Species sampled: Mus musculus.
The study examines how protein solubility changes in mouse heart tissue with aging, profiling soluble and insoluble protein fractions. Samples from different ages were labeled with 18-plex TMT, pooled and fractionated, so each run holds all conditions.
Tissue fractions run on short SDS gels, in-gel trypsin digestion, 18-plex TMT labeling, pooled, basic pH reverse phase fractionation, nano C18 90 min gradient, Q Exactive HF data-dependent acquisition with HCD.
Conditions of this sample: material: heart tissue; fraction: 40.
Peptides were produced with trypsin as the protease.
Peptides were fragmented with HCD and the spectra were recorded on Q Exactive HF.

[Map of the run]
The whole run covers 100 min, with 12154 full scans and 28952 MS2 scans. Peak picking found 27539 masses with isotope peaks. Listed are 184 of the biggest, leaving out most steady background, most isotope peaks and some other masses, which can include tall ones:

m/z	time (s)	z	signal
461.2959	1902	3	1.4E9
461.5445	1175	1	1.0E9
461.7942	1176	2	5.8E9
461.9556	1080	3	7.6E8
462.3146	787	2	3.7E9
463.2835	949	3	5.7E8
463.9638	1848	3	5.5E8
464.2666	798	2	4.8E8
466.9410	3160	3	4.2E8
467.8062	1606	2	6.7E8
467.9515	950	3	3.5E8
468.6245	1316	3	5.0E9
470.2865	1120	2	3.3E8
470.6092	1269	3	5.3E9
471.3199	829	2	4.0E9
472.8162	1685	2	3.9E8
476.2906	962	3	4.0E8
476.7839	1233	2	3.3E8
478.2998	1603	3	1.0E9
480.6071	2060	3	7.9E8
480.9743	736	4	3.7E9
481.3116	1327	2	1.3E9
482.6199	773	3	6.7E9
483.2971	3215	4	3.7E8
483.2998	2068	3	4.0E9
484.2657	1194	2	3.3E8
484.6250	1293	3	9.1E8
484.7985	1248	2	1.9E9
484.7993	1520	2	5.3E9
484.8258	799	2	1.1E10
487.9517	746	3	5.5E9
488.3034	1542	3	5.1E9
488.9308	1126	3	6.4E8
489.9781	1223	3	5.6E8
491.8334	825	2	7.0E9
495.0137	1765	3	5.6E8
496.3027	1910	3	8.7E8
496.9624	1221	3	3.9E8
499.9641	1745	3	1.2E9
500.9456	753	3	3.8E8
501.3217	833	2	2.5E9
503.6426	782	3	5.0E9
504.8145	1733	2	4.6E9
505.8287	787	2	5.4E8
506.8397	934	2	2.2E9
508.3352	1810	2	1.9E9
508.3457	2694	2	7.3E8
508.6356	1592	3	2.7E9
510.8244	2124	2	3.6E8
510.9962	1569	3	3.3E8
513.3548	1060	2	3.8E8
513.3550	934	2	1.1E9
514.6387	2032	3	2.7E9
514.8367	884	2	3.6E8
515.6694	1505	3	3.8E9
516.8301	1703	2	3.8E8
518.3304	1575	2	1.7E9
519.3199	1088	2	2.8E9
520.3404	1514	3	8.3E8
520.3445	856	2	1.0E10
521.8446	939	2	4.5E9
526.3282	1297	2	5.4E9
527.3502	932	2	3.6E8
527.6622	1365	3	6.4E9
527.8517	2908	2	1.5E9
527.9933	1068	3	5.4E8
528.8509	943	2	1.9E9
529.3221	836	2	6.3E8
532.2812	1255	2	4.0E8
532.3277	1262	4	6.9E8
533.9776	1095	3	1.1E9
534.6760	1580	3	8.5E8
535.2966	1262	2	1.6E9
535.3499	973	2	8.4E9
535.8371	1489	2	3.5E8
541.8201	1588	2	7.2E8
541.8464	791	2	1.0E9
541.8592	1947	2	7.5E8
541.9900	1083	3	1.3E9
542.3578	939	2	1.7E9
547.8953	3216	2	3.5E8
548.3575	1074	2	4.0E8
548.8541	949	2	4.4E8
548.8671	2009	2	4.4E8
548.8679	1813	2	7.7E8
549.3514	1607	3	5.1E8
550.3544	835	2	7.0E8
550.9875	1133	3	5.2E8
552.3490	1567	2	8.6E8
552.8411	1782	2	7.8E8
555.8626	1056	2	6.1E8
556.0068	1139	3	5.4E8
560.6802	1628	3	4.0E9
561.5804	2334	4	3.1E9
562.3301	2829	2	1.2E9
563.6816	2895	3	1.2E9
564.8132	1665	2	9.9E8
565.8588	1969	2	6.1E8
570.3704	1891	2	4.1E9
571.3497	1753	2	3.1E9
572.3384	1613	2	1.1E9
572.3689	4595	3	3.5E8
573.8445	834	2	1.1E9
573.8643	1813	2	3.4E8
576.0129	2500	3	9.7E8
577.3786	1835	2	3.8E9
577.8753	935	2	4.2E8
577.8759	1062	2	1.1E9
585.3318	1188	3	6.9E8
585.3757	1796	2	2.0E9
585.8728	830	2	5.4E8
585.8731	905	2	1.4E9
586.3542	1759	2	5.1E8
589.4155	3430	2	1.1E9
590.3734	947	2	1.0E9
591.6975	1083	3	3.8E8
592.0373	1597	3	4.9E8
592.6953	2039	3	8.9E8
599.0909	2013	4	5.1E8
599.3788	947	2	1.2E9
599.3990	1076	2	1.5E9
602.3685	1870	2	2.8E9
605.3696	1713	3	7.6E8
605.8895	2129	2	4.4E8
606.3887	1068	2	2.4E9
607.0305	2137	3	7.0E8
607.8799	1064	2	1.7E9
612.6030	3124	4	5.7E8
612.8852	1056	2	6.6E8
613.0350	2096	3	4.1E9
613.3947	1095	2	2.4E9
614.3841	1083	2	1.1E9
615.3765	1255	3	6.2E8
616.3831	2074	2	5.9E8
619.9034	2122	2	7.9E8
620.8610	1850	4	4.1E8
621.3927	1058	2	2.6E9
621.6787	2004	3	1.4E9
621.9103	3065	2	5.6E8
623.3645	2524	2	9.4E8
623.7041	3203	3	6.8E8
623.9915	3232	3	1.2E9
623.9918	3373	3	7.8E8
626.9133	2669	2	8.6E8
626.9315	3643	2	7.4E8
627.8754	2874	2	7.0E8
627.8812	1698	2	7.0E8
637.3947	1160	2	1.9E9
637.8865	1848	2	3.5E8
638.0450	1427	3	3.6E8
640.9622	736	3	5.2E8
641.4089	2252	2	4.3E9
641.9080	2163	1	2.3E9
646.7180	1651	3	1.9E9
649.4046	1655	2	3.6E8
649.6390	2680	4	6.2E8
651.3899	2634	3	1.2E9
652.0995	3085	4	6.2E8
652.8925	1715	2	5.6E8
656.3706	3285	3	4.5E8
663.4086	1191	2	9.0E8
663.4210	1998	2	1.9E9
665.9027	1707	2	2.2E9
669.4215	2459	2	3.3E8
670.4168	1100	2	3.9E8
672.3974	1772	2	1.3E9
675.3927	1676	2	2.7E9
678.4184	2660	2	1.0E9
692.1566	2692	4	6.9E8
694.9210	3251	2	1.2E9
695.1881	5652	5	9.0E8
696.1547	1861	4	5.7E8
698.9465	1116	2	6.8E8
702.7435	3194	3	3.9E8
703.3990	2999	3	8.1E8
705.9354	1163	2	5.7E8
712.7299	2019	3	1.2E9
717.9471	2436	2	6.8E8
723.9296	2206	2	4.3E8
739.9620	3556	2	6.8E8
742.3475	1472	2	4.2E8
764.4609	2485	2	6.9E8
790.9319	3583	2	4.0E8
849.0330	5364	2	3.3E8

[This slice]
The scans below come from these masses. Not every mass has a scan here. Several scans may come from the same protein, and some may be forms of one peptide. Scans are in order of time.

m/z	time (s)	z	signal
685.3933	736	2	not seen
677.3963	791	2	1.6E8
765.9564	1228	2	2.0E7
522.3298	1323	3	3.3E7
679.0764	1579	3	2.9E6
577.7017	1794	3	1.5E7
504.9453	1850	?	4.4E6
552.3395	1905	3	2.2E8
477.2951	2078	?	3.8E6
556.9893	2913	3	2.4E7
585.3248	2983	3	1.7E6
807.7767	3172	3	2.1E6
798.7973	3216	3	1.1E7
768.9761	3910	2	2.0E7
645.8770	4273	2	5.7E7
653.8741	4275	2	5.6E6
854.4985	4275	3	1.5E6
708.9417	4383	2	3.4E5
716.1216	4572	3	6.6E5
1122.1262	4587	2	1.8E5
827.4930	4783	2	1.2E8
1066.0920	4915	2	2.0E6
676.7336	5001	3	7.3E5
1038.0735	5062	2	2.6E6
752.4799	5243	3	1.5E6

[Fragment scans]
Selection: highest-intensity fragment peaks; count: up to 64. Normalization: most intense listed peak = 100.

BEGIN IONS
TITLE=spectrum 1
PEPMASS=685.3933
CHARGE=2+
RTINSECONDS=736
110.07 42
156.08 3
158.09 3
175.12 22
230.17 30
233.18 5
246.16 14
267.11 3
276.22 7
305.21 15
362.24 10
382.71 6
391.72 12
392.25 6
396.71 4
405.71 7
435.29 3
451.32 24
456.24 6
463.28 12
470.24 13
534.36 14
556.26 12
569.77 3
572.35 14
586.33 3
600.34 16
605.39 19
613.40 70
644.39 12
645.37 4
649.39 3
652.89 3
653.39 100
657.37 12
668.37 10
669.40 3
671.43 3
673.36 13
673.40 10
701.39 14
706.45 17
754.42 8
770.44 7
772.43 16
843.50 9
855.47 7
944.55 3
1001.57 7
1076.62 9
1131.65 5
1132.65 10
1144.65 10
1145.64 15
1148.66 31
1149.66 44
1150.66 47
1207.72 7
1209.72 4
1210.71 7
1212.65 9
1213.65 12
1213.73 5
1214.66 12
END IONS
Possible peptides:
  (tmtpro)-GTHTAM(ox)K(tmtpro)	very high
Source protein: Electron transfer flavoprotein-ubiquinone oxidoreductase, mitochondrial (Etfdh, Q921G7)
Peak assignments:
110.07 → Imm-H
305.21 → whole tag
362.24 → b1
435.29 → a2
451.32 → y1
463.28 → b2
534.36 → y2-CH4SO
572.35 → a3
600.34 → b3
605.39 → y3-CH4SO
653.39 → prec-CH4SO++
669.40 → y3
673.40 → a4
701.39 → b4
706.45 → y4-CH4SO
754.42 → b5-H2O
770.44 → y4
772.43 → b5
843.50 → y5-CH4SO
855.47 → b6-CH4SO
944.55 → y6-CH4SO

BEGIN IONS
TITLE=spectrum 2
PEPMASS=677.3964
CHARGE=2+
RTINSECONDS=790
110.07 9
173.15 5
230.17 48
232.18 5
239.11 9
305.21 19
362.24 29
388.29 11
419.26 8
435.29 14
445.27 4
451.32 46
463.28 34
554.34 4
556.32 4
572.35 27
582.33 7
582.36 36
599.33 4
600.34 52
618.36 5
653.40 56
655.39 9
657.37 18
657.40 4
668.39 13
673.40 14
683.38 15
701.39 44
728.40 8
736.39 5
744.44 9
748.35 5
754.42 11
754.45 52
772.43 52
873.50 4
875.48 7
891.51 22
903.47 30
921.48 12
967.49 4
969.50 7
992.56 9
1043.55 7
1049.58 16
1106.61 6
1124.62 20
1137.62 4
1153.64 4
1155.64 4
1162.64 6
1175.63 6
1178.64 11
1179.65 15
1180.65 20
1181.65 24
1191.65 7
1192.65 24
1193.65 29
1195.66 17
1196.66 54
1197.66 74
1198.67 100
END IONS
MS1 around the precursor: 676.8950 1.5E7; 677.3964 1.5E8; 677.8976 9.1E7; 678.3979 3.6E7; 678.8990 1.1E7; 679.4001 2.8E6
Compared with scan 1, the neutral mass is about 15.99 Da lighter. Recurring here: scan 1's b1, b2, b3, b4, b5 and y1. Shifted by that mass: scan 1's y3 to 653.40, y4 to 754.45.
Possible peptides:
  (tmtpro)-GTHTAMK(tmtpro)	very high
Source protein: Electron transfer flavoprotein-ubiquinone oxidoreductase, mitochondrial (Etfdh, Q921G7)
Peak assignments:
110.07 → Imm-H
239.11 → TH internal
305.21 → whole tag
362.24 → b1
435.29 → a2
445.27 → b2-H2O
451.32 → y1
463.28 → b2
572.35 → a3
582.33 → b3-H2O
582.36 → y2
600.34 → b3
653.40 → y3
668.39 → prec-H2O++
673.40 → a4
683.38 → b4-H2O
701.39 → b4
744.44 → a5
754.42 → b5-H2O
754.45 → y4
772.43 → b5
873.50 → y5-H2O
875.48 → a6
891.51 → y5
903.47 → b6
992.56 → y6

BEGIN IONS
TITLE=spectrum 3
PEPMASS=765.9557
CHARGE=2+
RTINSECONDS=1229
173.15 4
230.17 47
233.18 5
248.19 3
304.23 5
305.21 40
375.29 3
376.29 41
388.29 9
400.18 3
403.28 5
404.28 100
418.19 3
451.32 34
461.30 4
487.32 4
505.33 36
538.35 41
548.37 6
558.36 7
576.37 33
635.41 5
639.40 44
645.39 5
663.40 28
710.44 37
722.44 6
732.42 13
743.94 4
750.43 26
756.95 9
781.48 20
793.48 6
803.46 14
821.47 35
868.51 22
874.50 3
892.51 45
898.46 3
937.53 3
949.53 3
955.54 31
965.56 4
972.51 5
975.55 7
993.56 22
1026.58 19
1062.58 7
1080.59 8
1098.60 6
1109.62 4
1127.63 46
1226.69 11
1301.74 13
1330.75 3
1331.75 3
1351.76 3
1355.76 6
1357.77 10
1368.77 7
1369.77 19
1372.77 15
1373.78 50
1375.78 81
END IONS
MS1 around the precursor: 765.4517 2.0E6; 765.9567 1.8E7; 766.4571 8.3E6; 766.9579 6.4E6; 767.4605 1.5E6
Possible peptides:
  (tmtpro)-VTASSAATSK(tmtpro)	very high
Source protein: Calpastatin (Cast, P51125)
Peak assignments:
305.21 → whole tag
376.29 → a1
404.28 → b1
451.32 → y1
487.32 → b2-H2O
505.33 → b2
538.35 → y2
548.37 → a3
558.36 → b3-H2O
576.37 → b3
635.41 → a4
639.40 → y3
645.39 → b4-H2O
663.40 → b4
710.44 → y4
722.44 → a5
732.42 → b5-H2O
750.43 → b5
756.95 → prec-H2O++
781.48 → y5
793.48 → a6
803.46 → b6-H2O
821.47 → b6
868.51 → y6
874.50 → b7-H2O
892.51 → b7
937.53 → y7-H2O
955.54 → y7
965.56 → a8
975.55 → b8-H2O
993.56 → b8
1026.58 → y8
1062.58 → b9-H2O
1080.59 → b9
1109.62 → y9-H2O
1127.63 → y9

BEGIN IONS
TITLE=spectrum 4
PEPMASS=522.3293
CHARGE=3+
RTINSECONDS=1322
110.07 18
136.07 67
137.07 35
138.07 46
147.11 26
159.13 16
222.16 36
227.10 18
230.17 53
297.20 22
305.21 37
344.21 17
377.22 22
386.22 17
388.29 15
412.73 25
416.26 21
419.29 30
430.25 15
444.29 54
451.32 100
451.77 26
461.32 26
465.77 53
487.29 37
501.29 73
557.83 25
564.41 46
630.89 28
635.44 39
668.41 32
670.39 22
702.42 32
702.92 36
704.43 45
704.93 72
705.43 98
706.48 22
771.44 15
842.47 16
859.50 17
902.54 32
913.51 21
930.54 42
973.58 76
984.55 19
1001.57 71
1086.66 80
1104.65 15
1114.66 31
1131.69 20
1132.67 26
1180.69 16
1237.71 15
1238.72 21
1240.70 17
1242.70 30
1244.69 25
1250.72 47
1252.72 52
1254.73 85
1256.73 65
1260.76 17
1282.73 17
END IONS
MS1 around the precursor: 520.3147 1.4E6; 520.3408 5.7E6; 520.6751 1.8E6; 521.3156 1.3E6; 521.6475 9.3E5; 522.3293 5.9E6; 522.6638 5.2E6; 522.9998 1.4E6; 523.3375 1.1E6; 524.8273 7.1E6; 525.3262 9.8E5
Possible peptides:
  (tmtpro)-RPETAAALK(tmtpro)	very high
Source protein: Small ribosomal subunit protein bS6m (Mrps6, P58064)
Peak assignments:
305.21 → whole tag
344.21 → b3++
386.22 → b4-NH3++
430.25 → b5++
451.32 → y1
461.32 → b1
465.77 → b6++
501.29 → b7++
557.83 → b8++
564.41 → y2
635.44 → y3
670.39 → b3-NH3
706.48 → y4
771.44 → b4-NH3
842.47 → b5-NH3
859.50 → b5
902.54 → a6
913.51 → b6-NH3
930.54 → b6
973.58 → a7
984.55 → b7-NH3
1001.57 → b7
1086.66 → a8
1114.66 → b8

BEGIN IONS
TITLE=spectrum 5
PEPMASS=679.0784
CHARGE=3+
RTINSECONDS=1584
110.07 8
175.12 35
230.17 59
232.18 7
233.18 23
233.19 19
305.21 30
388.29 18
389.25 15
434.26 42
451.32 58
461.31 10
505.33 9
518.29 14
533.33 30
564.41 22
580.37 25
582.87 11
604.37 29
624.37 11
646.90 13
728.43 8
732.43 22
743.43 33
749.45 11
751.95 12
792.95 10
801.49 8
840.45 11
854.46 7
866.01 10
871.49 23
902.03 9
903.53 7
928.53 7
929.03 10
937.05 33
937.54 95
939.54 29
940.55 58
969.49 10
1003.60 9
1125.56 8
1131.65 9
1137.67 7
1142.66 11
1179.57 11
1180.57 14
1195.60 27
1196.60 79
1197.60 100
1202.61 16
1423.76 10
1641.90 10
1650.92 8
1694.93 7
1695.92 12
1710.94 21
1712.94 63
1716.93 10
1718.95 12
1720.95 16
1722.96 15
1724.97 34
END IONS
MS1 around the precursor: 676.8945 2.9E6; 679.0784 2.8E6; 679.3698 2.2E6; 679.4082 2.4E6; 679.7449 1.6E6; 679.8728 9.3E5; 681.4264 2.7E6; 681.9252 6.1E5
Possible peptides:
  (tmtpro)-EVAQK(tmtpro)QYEK(tmtpro)	high
Source protein: Inter-alpha-trypsin inhibitor heavy chain H3 (Itih3, Q61704)
Peak assignments:
305.21 → whole tag
434.26 → b1
451.32 → y1
505.33 → a2
533.33 → b2
580.37 → y2
582.87 → b5++
604.37 → b3
646.90 → b6++
728.43 → b7++
732.43 → b4
743.43 → y3
751.95 → y7++
792.95 → b8++
801.49 → y8++
854.46 → y4-NH3
871.49 → y4

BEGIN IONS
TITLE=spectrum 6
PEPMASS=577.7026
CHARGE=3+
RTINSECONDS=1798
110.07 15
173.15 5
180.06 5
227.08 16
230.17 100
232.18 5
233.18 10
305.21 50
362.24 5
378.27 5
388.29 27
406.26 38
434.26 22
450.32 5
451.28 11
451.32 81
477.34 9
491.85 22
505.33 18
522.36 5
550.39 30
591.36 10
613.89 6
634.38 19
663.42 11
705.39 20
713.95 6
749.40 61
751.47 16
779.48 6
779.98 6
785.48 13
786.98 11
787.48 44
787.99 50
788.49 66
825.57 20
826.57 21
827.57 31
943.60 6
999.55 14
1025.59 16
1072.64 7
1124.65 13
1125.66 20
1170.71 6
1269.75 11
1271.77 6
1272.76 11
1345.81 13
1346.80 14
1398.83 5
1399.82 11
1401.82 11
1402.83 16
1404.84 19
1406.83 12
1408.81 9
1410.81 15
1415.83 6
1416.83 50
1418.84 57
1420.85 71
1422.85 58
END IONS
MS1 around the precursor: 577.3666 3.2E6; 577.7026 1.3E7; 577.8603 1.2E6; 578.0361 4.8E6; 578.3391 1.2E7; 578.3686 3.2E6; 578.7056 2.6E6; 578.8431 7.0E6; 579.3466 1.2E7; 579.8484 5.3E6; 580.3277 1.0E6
Possible peptides:
  (tmtpro)-TVEDK(tmtpro)VK(tmtpro)	very high
Source protein: Calpastatin (Cast, P51125)
Peak assignments:
305.21 → whole tag
378.27 → a1
406.26 → b1
451.32 → y1
477.34 → a2
491.85 → y3++
505.33 → b2
550.39 → y2
591.36 → b5++
613.89 → y5++
634.38 → b3
663.42 → y6++
749.40 → b4

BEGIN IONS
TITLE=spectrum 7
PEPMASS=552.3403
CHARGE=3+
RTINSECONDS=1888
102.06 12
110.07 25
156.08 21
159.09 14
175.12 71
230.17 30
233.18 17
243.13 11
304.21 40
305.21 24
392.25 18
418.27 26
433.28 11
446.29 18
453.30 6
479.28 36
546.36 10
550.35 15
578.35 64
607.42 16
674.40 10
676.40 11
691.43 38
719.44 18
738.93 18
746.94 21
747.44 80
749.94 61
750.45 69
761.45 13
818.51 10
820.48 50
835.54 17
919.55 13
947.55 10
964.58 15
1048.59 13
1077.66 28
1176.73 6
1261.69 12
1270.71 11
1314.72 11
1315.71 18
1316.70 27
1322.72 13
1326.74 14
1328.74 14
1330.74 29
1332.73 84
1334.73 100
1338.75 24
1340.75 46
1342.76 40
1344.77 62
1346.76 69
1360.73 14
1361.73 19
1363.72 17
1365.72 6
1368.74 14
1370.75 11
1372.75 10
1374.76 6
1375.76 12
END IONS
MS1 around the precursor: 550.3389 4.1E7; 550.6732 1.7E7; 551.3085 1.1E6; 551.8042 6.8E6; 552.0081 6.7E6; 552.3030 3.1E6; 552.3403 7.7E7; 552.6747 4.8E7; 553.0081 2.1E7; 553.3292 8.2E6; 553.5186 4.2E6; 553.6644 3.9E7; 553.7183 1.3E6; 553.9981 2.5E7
Possible peptides:
  (tmtpro)-SSVLEVEK(tmtpro)R	very high
Source protein: Protein phosphatase 1 regulatory subunit 12B (Ppp1r12b, Q8BG95)
Peak assignments:
102.06 → Imm-E
175.12 → y1
304.21 → y2++
305.21 → whole tag
392.25 → b1
418.27 → y4++
479.28 → b2
550.35 → a3
578.35 → b3
607.42 → y2
691.43 → b4
719.44 → y3-NH3
818.51 → y4-NH3
820.48 → b5
835.54 → y4
919.55 → b6
947.55 → y5-NH3
964.58 → y5
1048.59 → b7
1077.66 → y6
1176.73 → y7

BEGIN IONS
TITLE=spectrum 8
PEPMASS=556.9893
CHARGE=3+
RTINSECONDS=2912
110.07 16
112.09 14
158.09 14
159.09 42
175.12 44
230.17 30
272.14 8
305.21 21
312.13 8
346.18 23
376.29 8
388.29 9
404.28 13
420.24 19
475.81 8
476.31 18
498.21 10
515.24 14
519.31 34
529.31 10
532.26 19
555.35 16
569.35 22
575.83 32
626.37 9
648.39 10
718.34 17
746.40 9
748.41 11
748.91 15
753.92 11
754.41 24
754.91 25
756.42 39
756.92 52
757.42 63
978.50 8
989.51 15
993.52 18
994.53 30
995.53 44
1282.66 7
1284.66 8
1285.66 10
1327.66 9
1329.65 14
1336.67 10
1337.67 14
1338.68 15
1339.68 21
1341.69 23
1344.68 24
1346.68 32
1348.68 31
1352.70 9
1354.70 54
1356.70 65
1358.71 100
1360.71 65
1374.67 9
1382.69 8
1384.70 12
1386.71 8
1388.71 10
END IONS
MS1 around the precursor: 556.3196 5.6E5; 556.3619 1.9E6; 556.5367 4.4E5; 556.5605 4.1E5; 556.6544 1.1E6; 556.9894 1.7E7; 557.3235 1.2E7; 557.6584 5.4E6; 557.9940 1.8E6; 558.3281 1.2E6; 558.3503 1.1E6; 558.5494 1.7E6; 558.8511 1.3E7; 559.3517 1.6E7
Possible peptides:
  (tmtpro)-VDK(tmtpro)WWGNR	very high
Source protein: Large ribosomal subunit protein uL6 (Rpl9, P51410)
Peak assignments:
112.09 → Imm-R-NH3
158.09 → y1-NH3
159.09 → Imm-W
175.12 → y1
272.14 → y2-NH3
305.21 → whole tag
346.18 → y3
376.29 → a1
404.28 → b1
476.31 → b3++
515.24 → y4-NH3
519.31 → b2
532.26 → y4
569.35 → b4++
575.83 → y6++
718.34 → y5

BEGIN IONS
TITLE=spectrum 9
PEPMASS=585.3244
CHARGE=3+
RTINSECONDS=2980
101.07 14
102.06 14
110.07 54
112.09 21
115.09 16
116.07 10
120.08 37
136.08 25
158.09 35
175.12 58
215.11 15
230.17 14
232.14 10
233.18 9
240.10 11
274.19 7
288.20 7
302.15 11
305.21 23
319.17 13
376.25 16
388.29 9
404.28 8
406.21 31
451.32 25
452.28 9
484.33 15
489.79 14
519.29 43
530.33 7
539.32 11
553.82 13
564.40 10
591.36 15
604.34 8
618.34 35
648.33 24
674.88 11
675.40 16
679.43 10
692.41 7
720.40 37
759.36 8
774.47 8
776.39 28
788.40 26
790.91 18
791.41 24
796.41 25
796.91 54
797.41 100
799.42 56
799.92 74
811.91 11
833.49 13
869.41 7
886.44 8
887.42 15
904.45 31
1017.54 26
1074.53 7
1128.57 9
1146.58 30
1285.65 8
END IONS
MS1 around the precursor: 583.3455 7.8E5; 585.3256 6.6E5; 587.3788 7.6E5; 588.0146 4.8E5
Possible peptides:
  (tmtpro)-FREIQQELSSGR	very high
Source protein: Protein SON (Son, Q9QX47)
Peak assignments:
101.07 → Imm-Q
102.06 → Imm-E
112.09 → Imm-R-NH3
120.08 → Imm-F
158.09 → y1-NH3
175.12 → y1
215.11 → y2-NH3
232.14 → y2
302.15 → y3-NH3
305.21 → whole tag
319.17 → y3
406.21 → y4
452.28 → b1
489.79 → b5++
519.29 → y5
553.82 → b6++
591.36 → b2-NH3
618.34 → b7++
648.33 → y6
674.88 → b8++
720.40 → b3-NH3
759.36 → y7-NH3
776.39 → y7
833.49 → b4-NH3
886.44 → y8-H2O
887.42 → y8-NH3
904.45 → y8
1017.54 → y9
1128.57 → y10-H2O
1146.58 → y10
1285.65 → y11-NH3

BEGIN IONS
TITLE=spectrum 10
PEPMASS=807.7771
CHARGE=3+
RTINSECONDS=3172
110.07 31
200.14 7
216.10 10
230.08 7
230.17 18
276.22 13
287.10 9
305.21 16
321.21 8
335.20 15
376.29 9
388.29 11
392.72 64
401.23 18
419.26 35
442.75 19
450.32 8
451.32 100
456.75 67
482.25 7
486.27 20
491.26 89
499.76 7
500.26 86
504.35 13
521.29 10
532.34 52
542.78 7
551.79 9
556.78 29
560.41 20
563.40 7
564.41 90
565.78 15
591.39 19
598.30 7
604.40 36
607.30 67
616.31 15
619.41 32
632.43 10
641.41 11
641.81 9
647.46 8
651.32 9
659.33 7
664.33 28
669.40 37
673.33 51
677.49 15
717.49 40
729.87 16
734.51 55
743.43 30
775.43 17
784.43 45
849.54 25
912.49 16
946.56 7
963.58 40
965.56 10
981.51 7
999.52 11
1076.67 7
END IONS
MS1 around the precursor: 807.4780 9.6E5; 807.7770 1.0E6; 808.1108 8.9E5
Possible peptides:
  (tmtpro)-NIHDQSMTNINDGLLK(tmtpro)	very high
Source protein: Inter-alpha-trypsin inhibitor heavy chain H3 (Itih3, Q61704)
Peak assignments:
110.07 → Imm-H
216.10 → QS internal
230.08 → ND internal
287.10 → NDG internal
305.21 → whole tag
335.20 → b3++
392.72 → b4++
419.26 → b1
451.32 → y1
456.75 → b5++
491.26 → b6-H2O++
500.26 → b6++
504.35 → a2
532.34 → b2
556.78 → b7-H2O++
564.41 → y2
565.78 → b7++
607.30 → b8-H2O++
616.31 → b8++
641.41 → a3
664.33 → b9-H2O++
669.40 → b3
673.33 → b9++
677.49 → y3
717.49 → y4-NH3
729.87 → b10++
734.51 → y4
784.43 → b4
849.54 → y5
912.49 → b5
946.56 → y6-NH3
963.58 → y6
981.51 → b6-H2O
999.52 → b6
1076.67 → y7

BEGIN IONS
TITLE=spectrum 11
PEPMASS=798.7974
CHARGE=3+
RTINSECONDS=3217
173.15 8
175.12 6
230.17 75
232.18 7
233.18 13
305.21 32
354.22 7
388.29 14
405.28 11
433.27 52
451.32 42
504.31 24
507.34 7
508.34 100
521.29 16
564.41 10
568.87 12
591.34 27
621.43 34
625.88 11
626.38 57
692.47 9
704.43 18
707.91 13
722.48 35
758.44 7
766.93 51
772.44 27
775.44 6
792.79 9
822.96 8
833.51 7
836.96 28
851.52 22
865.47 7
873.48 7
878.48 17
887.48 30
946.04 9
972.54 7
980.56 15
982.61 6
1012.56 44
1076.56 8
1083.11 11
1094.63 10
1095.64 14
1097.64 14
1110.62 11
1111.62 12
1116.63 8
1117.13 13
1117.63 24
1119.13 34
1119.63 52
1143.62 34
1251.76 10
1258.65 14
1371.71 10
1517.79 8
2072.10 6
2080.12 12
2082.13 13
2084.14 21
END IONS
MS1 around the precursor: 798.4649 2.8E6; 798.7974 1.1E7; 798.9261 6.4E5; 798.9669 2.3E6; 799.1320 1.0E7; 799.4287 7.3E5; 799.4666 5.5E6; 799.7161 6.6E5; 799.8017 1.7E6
Possible peptides:
  (tmtpro)-QASLK(tmtpro)DYEETIGK(tmtpro)	very high
Source protein: Alpha-aminoadipic semialdehyde dehydrogenase (Aldh7a1, Q9DBF1)
Peak assignments:
305.21 → whole tag
405.28 → a1
433.27 → b1
451.32 → y1
504.31 → b2
508.34 → y2
568.87 → b5++
591.34 → b3
621.43 → y3
626.38 → b6++
704.43 → b4
707.91 → b7++
722.48 → y4
772.44 → b8++
792.79 → prec-H2O+++
833.51 → y5-H2O
836.96 → b9++
851.52 → y5
878.48 → b10-H2O++
887.48 → b10++
946.04 → y11++
972.54 → b12++
980.56 → y6
1143.62 → y7
1251.76 → b6
1258.65 → y8

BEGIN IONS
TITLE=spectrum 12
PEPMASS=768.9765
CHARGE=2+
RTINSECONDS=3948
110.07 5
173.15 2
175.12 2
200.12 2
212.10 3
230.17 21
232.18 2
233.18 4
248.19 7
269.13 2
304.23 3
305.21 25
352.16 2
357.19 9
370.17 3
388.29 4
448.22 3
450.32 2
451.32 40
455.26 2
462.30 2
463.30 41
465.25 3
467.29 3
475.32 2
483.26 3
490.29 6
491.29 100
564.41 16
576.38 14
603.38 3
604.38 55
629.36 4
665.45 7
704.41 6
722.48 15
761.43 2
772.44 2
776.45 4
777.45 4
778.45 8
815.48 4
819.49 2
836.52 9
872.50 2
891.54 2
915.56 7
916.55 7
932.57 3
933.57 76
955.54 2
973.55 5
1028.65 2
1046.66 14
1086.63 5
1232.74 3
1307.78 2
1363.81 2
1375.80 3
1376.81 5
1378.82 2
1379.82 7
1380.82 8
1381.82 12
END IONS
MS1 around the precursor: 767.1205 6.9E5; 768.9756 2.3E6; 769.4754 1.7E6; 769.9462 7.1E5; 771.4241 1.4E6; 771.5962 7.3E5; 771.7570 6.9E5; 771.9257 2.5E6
Possible peptides:
  (tmtpro)-WLPNGTLK(tmtpro)	very high
Source protein: Long-chain-fatty-acid--CoA ligase 1 (Acsl1, P41216) (or a close relative)
Peak assignments:
212.10 → PN internal
269.13 → PNG internal
305.21 → whole tag
370.17 → PNGT internal
451.32 → y1
463.30 → a1
467.29 → y6++
483.26 → PNGTL internal
491.29 → b1
564.41 → y2
576.38 → a2
604.38 → b2
665.45 → y3
722.48 → y4
815.48 → b4
819.49 → y5-NH3
836.52 → y5
872.50 → b5
915.56 → y6-H2O
916.55 → y6-NH3
933.57 → y6
955.54 → b6-H2O
973.55 → b6
1028.65 → y7-H2O
1046.66 → y7
1086.63 → b7

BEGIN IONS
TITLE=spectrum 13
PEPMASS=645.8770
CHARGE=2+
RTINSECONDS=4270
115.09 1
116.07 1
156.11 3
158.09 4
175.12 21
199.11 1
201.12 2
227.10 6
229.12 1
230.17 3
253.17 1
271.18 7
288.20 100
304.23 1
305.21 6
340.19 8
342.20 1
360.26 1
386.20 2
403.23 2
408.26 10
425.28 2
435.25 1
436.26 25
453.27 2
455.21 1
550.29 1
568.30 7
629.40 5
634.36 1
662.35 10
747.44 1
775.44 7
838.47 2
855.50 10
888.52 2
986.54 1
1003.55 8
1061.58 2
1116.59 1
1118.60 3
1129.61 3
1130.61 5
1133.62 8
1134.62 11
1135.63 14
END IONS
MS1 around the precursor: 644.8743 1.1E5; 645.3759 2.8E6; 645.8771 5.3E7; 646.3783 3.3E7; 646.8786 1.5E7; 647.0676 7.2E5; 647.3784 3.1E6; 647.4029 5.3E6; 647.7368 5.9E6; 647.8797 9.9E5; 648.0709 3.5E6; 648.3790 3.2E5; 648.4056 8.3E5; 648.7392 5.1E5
Possible peptides:
  (tmtpro)-MPELIDIR	very high
Source protein: Long-chain-fatty-acid--CoA ligase 1 (Acsl1, P41216)
Peak assignments:
158.09 → y1-NH3
175.12 → y1
199.11 → PE-CO internal
201.12 → ID-CO internal
227.10 → PE internal
229.12 → ID internal
271.18 → y2-NH3
288.20 → y2
305.21 → whole tag
340.19 → PEL internal
342.20 → LID internal
386.20 → y3-NH3
403.23 → y3
408.26 → a1
436.26 → b1
453.27 → PELI internal
568.30 → PELID internal
629.40 → y5
634.36 → a3
662.35 → b3
747.44 → a4
775.44 → b4
838.47 → y7-NH3
855.50 → y7
888.52 → b5
1003.55 → b6

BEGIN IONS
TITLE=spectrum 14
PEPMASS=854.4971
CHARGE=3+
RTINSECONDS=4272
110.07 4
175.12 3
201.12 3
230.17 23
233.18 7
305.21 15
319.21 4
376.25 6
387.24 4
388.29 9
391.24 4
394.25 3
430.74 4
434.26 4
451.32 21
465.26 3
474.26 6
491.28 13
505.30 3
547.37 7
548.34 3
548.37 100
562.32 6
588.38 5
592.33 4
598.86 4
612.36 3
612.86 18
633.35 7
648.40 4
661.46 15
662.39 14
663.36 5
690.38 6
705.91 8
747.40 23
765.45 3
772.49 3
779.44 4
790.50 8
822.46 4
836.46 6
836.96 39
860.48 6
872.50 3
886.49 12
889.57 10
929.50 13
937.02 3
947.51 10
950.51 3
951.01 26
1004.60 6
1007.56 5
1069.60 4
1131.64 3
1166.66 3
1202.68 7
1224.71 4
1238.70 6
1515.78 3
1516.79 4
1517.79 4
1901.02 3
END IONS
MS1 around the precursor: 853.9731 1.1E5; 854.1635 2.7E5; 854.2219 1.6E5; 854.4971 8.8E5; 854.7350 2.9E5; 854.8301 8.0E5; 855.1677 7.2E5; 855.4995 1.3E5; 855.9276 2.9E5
Possible peptides:
  (tmtpro)-ADTAK(tmtpro)EVSFDVELPK(tmtpro)	very high
Source protein: Inter-alpha-trypsin inhibitor heavy chain H3 (Itih3, Q61704)
Peak assignments:
305.21 → whole tag
376.25 → b1
387.24 → y4-NH3++
451.32 → y1
491.28 → b2
548.34 → b5++
548.37 → y2
592.33 → b3
612.86 → b6++
661.46 → y3
662.39 → b7++
663.36 → b4
705.91 → b8++
772.49 → y4-H2O
779.44 → b9++
790.50 → y4
836.96 → b10++
886.49 → b11++
889.57 → y5
951.01 → b12++
1004.60 → y6
1007.56 → b13++
1224.71 → b6
1238.70 → y8
1901.02 → b12

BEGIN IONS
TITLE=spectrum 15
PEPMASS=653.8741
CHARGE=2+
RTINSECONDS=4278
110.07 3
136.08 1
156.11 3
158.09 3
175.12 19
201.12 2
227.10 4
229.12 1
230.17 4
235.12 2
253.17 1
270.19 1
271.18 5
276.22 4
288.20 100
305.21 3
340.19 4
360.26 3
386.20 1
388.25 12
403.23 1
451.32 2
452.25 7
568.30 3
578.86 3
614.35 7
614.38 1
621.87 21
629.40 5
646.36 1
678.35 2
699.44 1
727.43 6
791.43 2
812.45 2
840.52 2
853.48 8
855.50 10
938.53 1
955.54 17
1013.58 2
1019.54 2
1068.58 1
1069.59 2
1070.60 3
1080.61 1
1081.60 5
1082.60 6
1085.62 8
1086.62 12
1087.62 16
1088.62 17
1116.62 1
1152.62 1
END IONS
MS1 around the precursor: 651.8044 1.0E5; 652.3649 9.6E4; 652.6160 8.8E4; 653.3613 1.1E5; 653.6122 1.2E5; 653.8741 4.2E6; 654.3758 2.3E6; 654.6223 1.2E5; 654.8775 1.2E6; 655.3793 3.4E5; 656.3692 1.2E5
Compared with scan 13, this peptide measures about 15.99 Da heavier. Shared peaks include that scan's y1, y2, y3, y5 and y7. Moved by the same mass: scan 13's b1 to 452.25, b3 to 678.35, b4 to 791.43, b6 to 1019.54.
Possible peptides:
  (tmtpro)-M(ox)PELIDIR	very high
Source protein: Long-chain-fatty-acid--CoA ligase 1 (Acsl1, P41216)
Peak assignments:
158.09 → y1-NH3
175.12 → y1
201.12 → ID-CO internal
227.10 → PE internal
229.12 → ID internal
270.19 → y2-H2O
271.18 → y2-NH3
288.20 → y2
305.21 → whole tag
340.19 → PEL internal
386.20 → y3-NH3
403.23 → y3
452.25 → b1
568.30 → PELID internal
614.35 → b3-CH4SO
621.87 → prec-CH4SO++
629.40 → y5
678.35 → b3
727.43 → b4-CH4SO
791.43 → b4
840.52 → b5-CH4SO
855.50 → y7
955.54 → b6-CH4SO
1019.54 → b6

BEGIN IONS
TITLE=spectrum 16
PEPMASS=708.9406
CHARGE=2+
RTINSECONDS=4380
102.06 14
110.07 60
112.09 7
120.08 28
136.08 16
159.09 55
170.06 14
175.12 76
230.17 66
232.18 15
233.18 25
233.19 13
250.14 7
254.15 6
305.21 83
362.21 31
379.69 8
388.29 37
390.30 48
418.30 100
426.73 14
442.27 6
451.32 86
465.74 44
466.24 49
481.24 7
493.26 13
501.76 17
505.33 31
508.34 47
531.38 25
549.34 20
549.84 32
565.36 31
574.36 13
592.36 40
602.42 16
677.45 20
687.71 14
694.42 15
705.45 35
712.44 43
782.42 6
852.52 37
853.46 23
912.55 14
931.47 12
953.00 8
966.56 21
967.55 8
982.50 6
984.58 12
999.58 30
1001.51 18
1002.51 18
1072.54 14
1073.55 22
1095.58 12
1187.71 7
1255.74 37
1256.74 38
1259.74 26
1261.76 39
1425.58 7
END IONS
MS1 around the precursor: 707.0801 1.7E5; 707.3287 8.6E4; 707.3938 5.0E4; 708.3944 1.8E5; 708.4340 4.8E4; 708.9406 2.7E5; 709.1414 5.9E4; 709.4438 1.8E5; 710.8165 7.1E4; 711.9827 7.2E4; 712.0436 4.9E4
Possible peptides:
  (tmtpro)-LSSLFNK(tmtpro)	very high
Source protein: Protein phosphatase 1 regulatory subunit 12B (Ppp1r12b, Q8BG95)
Peak assignments:
120.08 → Imm-F
305.21 → whole tag
390.30 → a1
418.30 → b1
451.32 → y1
505.33 → b2
565.36 → y2
574.36 → b3-H2O
592.36 → b3
677.45 → a4
694.42 → y3-H2O
705.45 → b4
712.44 → y3
852.52 → b5
912.55 → y5
966.56 → b6
999.58 → y6

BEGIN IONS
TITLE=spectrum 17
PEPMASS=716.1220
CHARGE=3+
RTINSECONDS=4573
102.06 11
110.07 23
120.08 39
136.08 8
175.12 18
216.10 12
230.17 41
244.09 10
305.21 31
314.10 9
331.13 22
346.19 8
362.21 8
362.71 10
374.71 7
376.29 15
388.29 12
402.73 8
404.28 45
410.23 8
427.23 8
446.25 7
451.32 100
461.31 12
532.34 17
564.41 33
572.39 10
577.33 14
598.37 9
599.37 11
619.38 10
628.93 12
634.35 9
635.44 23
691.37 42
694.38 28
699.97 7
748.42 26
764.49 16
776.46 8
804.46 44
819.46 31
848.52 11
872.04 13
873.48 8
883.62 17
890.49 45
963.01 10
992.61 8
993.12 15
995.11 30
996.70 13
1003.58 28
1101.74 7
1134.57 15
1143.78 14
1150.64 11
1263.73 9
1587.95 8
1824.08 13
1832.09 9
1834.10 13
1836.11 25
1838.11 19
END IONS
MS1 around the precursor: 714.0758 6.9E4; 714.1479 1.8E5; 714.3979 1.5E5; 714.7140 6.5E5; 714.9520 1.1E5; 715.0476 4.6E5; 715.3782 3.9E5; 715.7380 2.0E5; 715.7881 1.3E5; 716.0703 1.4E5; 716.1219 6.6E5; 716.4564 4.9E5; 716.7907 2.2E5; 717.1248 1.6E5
Possible peptides:
  (tmtpro)-VGASEAALFLK(tmtpro)K(tmtpro)	very high
Source protein: Epidermal growth factor receptor substrate 15-like 1 (Eps15l1, Q60902)
Peak assignments:
102.06 → Imm-E
120.08 → Imm-F
216.10 → GAS internal
305.21 → whole tag
376.29 → a1
404.28 → b1
451.32 → y1
461.31 → b2
532.34 → b3
572.39 → y4++
619.38 → b4
628.93 → y5++
699.97 → y7++
748.42 → b5
764.49 → y8++
819.46 → b6
848.52 → b11++
872.04 → y11++
883.62 → y2
890.49 → b7
996.70 → y3
1003.58 → b8
1143.78 → y4
1150.64 → b9
1263.73 → b10

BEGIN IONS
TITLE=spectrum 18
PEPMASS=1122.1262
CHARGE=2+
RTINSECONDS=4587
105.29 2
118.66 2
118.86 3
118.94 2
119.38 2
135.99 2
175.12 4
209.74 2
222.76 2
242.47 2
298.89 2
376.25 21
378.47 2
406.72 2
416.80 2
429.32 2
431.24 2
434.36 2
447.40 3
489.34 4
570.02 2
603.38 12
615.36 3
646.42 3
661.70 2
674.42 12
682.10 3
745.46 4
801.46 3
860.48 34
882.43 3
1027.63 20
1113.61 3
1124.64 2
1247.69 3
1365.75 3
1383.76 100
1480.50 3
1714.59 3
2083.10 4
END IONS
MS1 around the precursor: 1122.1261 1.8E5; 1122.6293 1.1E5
Possible peptides:
  (tmtpro)-ALNAADPGSDLLSVQALQR	very high
Source protein: Spectrin alpha chain, erythrocytic 1 (Spta1, P08032)
Peak assignments:
175.12 → y1
376.25 → b1
489.34 → b2
603.38 → b3
615.36 → y5
646.42 → a4
674.42 → b4
745.46 → b5
801.46 → y7
860.48 → b6
1027.63 → y9
1113.61 → prec-NH3++
1124.64 → y10-H2O
1365.75 → y13-H2O
1383.76 → y13

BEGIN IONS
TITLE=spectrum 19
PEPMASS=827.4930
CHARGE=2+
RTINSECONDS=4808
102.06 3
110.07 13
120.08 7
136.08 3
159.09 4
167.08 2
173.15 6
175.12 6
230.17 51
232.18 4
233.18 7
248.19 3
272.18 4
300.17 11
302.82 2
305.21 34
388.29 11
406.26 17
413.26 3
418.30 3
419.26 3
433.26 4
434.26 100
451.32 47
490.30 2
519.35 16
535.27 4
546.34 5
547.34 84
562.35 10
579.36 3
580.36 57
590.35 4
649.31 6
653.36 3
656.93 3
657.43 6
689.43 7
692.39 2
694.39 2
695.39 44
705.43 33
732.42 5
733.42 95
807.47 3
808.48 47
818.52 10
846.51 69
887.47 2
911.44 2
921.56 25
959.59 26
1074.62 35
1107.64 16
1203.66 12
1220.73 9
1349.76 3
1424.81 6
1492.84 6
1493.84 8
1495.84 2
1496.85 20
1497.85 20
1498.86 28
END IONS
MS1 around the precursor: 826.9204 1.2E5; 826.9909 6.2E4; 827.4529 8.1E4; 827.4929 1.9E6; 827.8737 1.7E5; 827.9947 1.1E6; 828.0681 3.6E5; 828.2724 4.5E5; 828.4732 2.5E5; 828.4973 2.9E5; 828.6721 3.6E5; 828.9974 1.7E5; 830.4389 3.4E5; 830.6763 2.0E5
Possible peptides:
  (tmtpro)-ELWIIDEK(tmtpro)	very high
Source protein: Electron transfer flavoprotein-ubiquinone oxidoreductase, mitochondrial (Etfdh, Q921G7)
Peak assignments:
102.06 → Imm-E
159.09 → Imm-W
272.18 → LW-CO internal
300.17 → LW internal
305.21 → whole tag
406.26 → a1
413.26 → LWI internal
434.26 → b1
451.32 → y1
519.35 → a2
547.34 → b2
562.35 → y2-H2O
580.36 → y2
695.39 → y3
705.43 → a3
733.42 → b3
808.48 → y4
818.52 → a4
846.51 → b4
921.56 → y5
959.59 → b5
1074.62 → b6
1107.64 → y6
1203.66 → b7
1220.73 → y7

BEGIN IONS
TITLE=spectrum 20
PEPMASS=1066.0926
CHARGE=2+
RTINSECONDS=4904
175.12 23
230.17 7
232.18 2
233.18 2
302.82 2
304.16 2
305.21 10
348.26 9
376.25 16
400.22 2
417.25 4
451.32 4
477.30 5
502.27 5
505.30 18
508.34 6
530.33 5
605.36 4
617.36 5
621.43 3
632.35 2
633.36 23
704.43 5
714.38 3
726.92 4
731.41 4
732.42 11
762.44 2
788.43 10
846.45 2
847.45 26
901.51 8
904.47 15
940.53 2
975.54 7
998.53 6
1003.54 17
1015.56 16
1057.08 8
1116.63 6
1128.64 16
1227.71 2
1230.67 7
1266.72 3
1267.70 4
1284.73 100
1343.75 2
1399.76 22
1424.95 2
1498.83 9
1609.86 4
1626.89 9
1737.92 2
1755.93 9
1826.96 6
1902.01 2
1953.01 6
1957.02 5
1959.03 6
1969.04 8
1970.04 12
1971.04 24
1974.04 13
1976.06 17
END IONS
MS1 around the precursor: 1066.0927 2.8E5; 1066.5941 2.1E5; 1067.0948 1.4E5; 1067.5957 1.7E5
Possible peptides:
  (tmtpro)-AEQVDGVINLGNSLIER	very high
Source protein: Spectrin alpha chain, erythrocytic 1 (Spta1, P08032)
Peak assignments:
175.12 → y1
304.16 → y2
305.21 → whole tag
348.26 → a1
376.25 → b1
400.22 → y3-NH3
417.25 → y3
477.30 → a2
505.30 → b2
530.33 → y4
605.36 → a3
617.36 → y5
633.36 → b3
704.43 → a4
714.38 → y6-NH3
731.41 → y6
732.42 → b4
788.43 → y7
847.45 → b5
901.51 → y8
904.47 → b6
975.54 → a7
998.53 → y9-NH3
1003.54 → b7
1015.56 → y9
1057.08 → prec-H2O++
1116.63 → b8
1128.64 → y10
1227.71 → y11
1230.67 → b9
1266.72 → y12-H2O
1267.70 → y12-NH3
1284.73 → y12
1343.75 → b10
1399.76 → y13
1498.83 → y14
1609.86 → y15-NH3
1626.89 → y15
1737.92 → y16-H2O
1755.93 → y16

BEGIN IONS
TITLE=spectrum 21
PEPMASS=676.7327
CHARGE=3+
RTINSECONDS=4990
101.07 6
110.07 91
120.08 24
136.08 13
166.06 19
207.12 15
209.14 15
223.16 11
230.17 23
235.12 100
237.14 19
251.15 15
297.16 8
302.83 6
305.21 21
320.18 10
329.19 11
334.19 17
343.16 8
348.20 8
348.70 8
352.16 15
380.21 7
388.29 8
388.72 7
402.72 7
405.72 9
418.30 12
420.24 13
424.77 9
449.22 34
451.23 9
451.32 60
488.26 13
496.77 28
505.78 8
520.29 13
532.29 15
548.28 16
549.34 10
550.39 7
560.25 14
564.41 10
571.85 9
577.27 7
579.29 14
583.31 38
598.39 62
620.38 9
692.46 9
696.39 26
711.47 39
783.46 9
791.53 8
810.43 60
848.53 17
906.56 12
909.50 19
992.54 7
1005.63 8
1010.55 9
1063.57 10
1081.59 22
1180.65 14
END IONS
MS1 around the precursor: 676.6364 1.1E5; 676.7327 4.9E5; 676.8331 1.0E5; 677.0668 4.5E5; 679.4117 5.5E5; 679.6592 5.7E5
Possible peptides:
  (tmtpro)-DYLNVTAVHLFK(tmtpro)	very high
Source protein: Coagulation factor XIII A chain (F13a1, Q8BH61)
Peak assignments:
110.07 → Imm-H
120.08 → Imm-F
136.08 → Imm-Y
209.14 → VH-CO internal
223.16 → HL-CO internal
237.14 → VH internal
251.15 → HL internal
305.21 → whole tag
420.24 → b1
424.77 → y4++
451.32 → y1
583.31 → b2
598.39 → y2
696.39 → b3
711.47 → y3
810.43 → b4
848.53 → y4
909.50 → b5
992.54 → b6-H2O
1010.55 → b6
1063.57 → b7-H2O
1081.59 → b7
1180.65 → b8

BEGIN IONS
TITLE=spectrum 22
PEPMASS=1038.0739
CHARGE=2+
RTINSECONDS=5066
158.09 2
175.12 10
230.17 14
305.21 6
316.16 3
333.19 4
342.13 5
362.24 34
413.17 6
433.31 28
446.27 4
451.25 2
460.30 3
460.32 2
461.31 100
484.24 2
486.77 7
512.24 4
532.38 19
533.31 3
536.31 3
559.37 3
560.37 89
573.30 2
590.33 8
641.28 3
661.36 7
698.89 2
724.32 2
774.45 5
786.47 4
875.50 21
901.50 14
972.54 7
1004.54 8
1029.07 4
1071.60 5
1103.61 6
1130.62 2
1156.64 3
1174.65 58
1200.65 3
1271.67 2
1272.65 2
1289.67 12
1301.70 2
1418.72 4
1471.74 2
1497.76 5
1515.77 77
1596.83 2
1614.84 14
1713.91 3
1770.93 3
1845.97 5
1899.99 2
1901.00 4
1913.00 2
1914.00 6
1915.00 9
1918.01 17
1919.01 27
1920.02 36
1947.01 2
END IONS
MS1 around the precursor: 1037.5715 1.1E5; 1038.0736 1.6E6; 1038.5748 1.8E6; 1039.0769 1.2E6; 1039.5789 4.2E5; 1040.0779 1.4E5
Possible peptides:
  (tmtpro)-GVVPEDAVETLAGSLGTR	very high
Source protein: Calpastatin (Cast, P51125)
Peak assignments:
158.09 → y1-NH3
175.12 → y1
305.21 → whole tag
316.16 → y3-NH3
333.19 → y3
342.13 → PED internal
362.24 → b1
413.17 → PEDA internal
433.31 → a2
446.27 → y4
461.31 → b2
512.24 → PEDAV internal
532.38 → a3
533.31 → y5
560.37 → b3
573.30 → y6-NH3
590.33 → y6
641.28 → PEDAVE internal
661.36 → y7
774.45 → y8
786.47 → b5
875.50 → y9
901.50 → b6
972.54 → b7
1004.54 → y10
1029.07 → prec-H2O++
1071.60 → b8
1103.61 → y11
1156.64 → y12-H2O
1174.65 → y12
1200.65 → b9
1271.67 → y13-H2O
1272.65 → y13-NH3
1289.67 → y13
1301.70 → b10
1418.72 → y14
1497.76 → y15-H2O
1515.77 → y15
1596.83 → y16-H2O
1614.84 → y16
1713.91 → y17

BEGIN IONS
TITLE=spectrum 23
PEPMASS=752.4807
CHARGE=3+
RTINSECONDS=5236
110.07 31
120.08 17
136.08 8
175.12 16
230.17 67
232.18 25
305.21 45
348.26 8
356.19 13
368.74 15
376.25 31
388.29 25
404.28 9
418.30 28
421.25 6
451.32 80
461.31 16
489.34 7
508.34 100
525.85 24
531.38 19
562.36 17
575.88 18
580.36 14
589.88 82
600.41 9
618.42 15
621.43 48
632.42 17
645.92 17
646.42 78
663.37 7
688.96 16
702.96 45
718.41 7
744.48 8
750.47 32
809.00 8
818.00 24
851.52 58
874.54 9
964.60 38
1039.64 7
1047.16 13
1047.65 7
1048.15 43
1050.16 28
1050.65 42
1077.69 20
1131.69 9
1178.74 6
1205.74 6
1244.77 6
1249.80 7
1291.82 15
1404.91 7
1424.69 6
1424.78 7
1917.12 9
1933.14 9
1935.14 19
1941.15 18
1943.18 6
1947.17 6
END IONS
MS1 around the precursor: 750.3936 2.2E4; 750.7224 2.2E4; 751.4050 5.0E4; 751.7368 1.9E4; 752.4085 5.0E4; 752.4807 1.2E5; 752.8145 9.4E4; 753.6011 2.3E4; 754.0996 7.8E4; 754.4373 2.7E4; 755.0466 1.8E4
Possible peptides:
  (tmtpro)-ALK(tmtpro)EQLLTELGK(tmtpro)	very high
Source protein: Spectrin alpha chain, erythrocytic 1 (Spta1, P08032)
Peak assignments:
305.21 → whole tag
348.26 → a1
376.25 → b1
451.32 → y1
489.34 → b2
508.34 → y2
525.85 → b4++
562.36 → K(tmtpro)E internal
589.88 → b5++
621.43 → y3
646.42 → b6++
702.96 → b7++
744.48 → b8-H2O++
750.47 → y4
809.00 → b9-H2O++
818.00 → b9++
851.52 → y5
874.54 → b10++
964.60 → y6
1077.69 → y7
1178.74 → b5
1205.74 → y8
1291.82 → b6
1404.91 → b7

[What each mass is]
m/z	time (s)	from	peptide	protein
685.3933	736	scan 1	(tmtpro)-GTHTAM(ox)K(tmtpro)	Etfdh
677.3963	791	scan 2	(tmtpro)-GTHTAMK(tmtpro)	Etfdh
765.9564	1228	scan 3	(tmtpro)-VTASSAATSK(tmtpro)	Cast
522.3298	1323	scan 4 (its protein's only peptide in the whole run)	(tmtpro)-RPETAAALK(tmtpro)	Mrps6 (rests on one peptide)
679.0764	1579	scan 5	(tmtpro)-EVAQK(tmtpro)QYEK(tmtpro)	Itih3
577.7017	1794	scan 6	(tmtpro)-TVEDK(tmtpro)VK(tmtpro)	Cast
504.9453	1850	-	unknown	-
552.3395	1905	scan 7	(tmtpro)-SSVLEVEK(tmtpro)R	Ppp1r12b
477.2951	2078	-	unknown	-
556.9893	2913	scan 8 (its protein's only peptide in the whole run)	(tmtpro)-VDK(tmtpro)WWGNR	Rpl9 (rests on one peptide)
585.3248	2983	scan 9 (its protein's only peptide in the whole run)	(tmtpro)-FREIQQELSSGR	Son (rests on one peptide)
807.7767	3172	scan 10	(tmtpro)-NIHDQSMTNINDGLLK(tmtpro)	Itih3
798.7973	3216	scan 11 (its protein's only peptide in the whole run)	(tmtpro)-QASLK(tmtpro)DYEETIGK(tmtpro)	Aldh7a1 (rests on one peptide)
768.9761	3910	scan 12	(tmtpro)-WLPNGTLK(tmtpro)	Acsl1 (or a close relative)
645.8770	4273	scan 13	(tmtpro)-MPELIDIR	Acsl1
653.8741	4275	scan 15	(tmtpro)-M(ox)PELIDIR	Acsl1
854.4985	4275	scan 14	(tmtpro)-ADTAK(tmtpro)EVSFDVELPK(tmtpro)	Itih3
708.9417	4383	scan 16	(tmtpro)-LSSLFNK(tmtpro)	Ppp1r12b
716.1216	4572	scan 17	(tmtpro)-VGASEAALFLK(tmtpro)K(tmtpro)	Eps15l1
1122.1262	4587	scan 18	(tmtpro)-ALNAADPGSDLLSVQALQR	Spta1
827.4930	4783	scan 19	(tmtpro)-ELWIIDEK(tmtpro)	Etfdh
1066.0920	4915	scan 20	(tmtpro)-AEQVDGVINLGNSLIER	Spta1
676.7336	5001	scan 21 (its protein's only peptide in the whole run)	(tmtpro)-DYLNVTAVHLFK(tmtpro)	F13a1 (rests on one peptide)
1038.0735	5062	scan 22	(tmtpro)-GVVPEDAVETLAGSLGTR	Cast
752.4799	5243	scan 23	(tmtpro)-ALK(tmtpro)EQLLTELGK(tmtpro)	Spta1

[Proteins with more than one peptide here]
- Scans 1, 2 and 19: 2 peptides of Electron transfer flavoprotein-ubiquinone oxidoreductase, mitochondrial (Etfdh, Q921G7). These scans cover residues 276-283 and 398-404 of its 616 residues.
- Scans 3, 6 and 22: 3 peptides of Calpastatin (Cast, P51125). These scans cover residues 71-80, 505-522 and 531-537 of its 788 residues.
- Scans 5, 10 and 14: 3 peptides of Inter-alpha-trypsin inhibitor heavy chain H3 (Itih3, Q61704). These scans cover residues 71-85, 109-117 and 353-368 of its 889 residues.
- Scans 7 and 16: 2 peptides of Protein phosphatase 1 regulatory subunit 12B (Ppp1r12b, Q8BG95). These scans cover residues 419-425 and 923-931 of its 976 residues.
- Scans 12, 13 and 15: 2 peptides of Long-chain-fatty-acid--CoA ligase 1 (Acsl1, P41216). These scans cover residues 12-19 and 545-552 of its 699 residues. 1 of the peptides could also come from a close relative.
- Scans 18, 20 and 23: 3 peptides of Spectrin alpha chain, erythrocytic 1 (Spta1, P08032). These scans cover residues 1203-1221, 1482-1493 and 1550-1566 of its 2415 residues.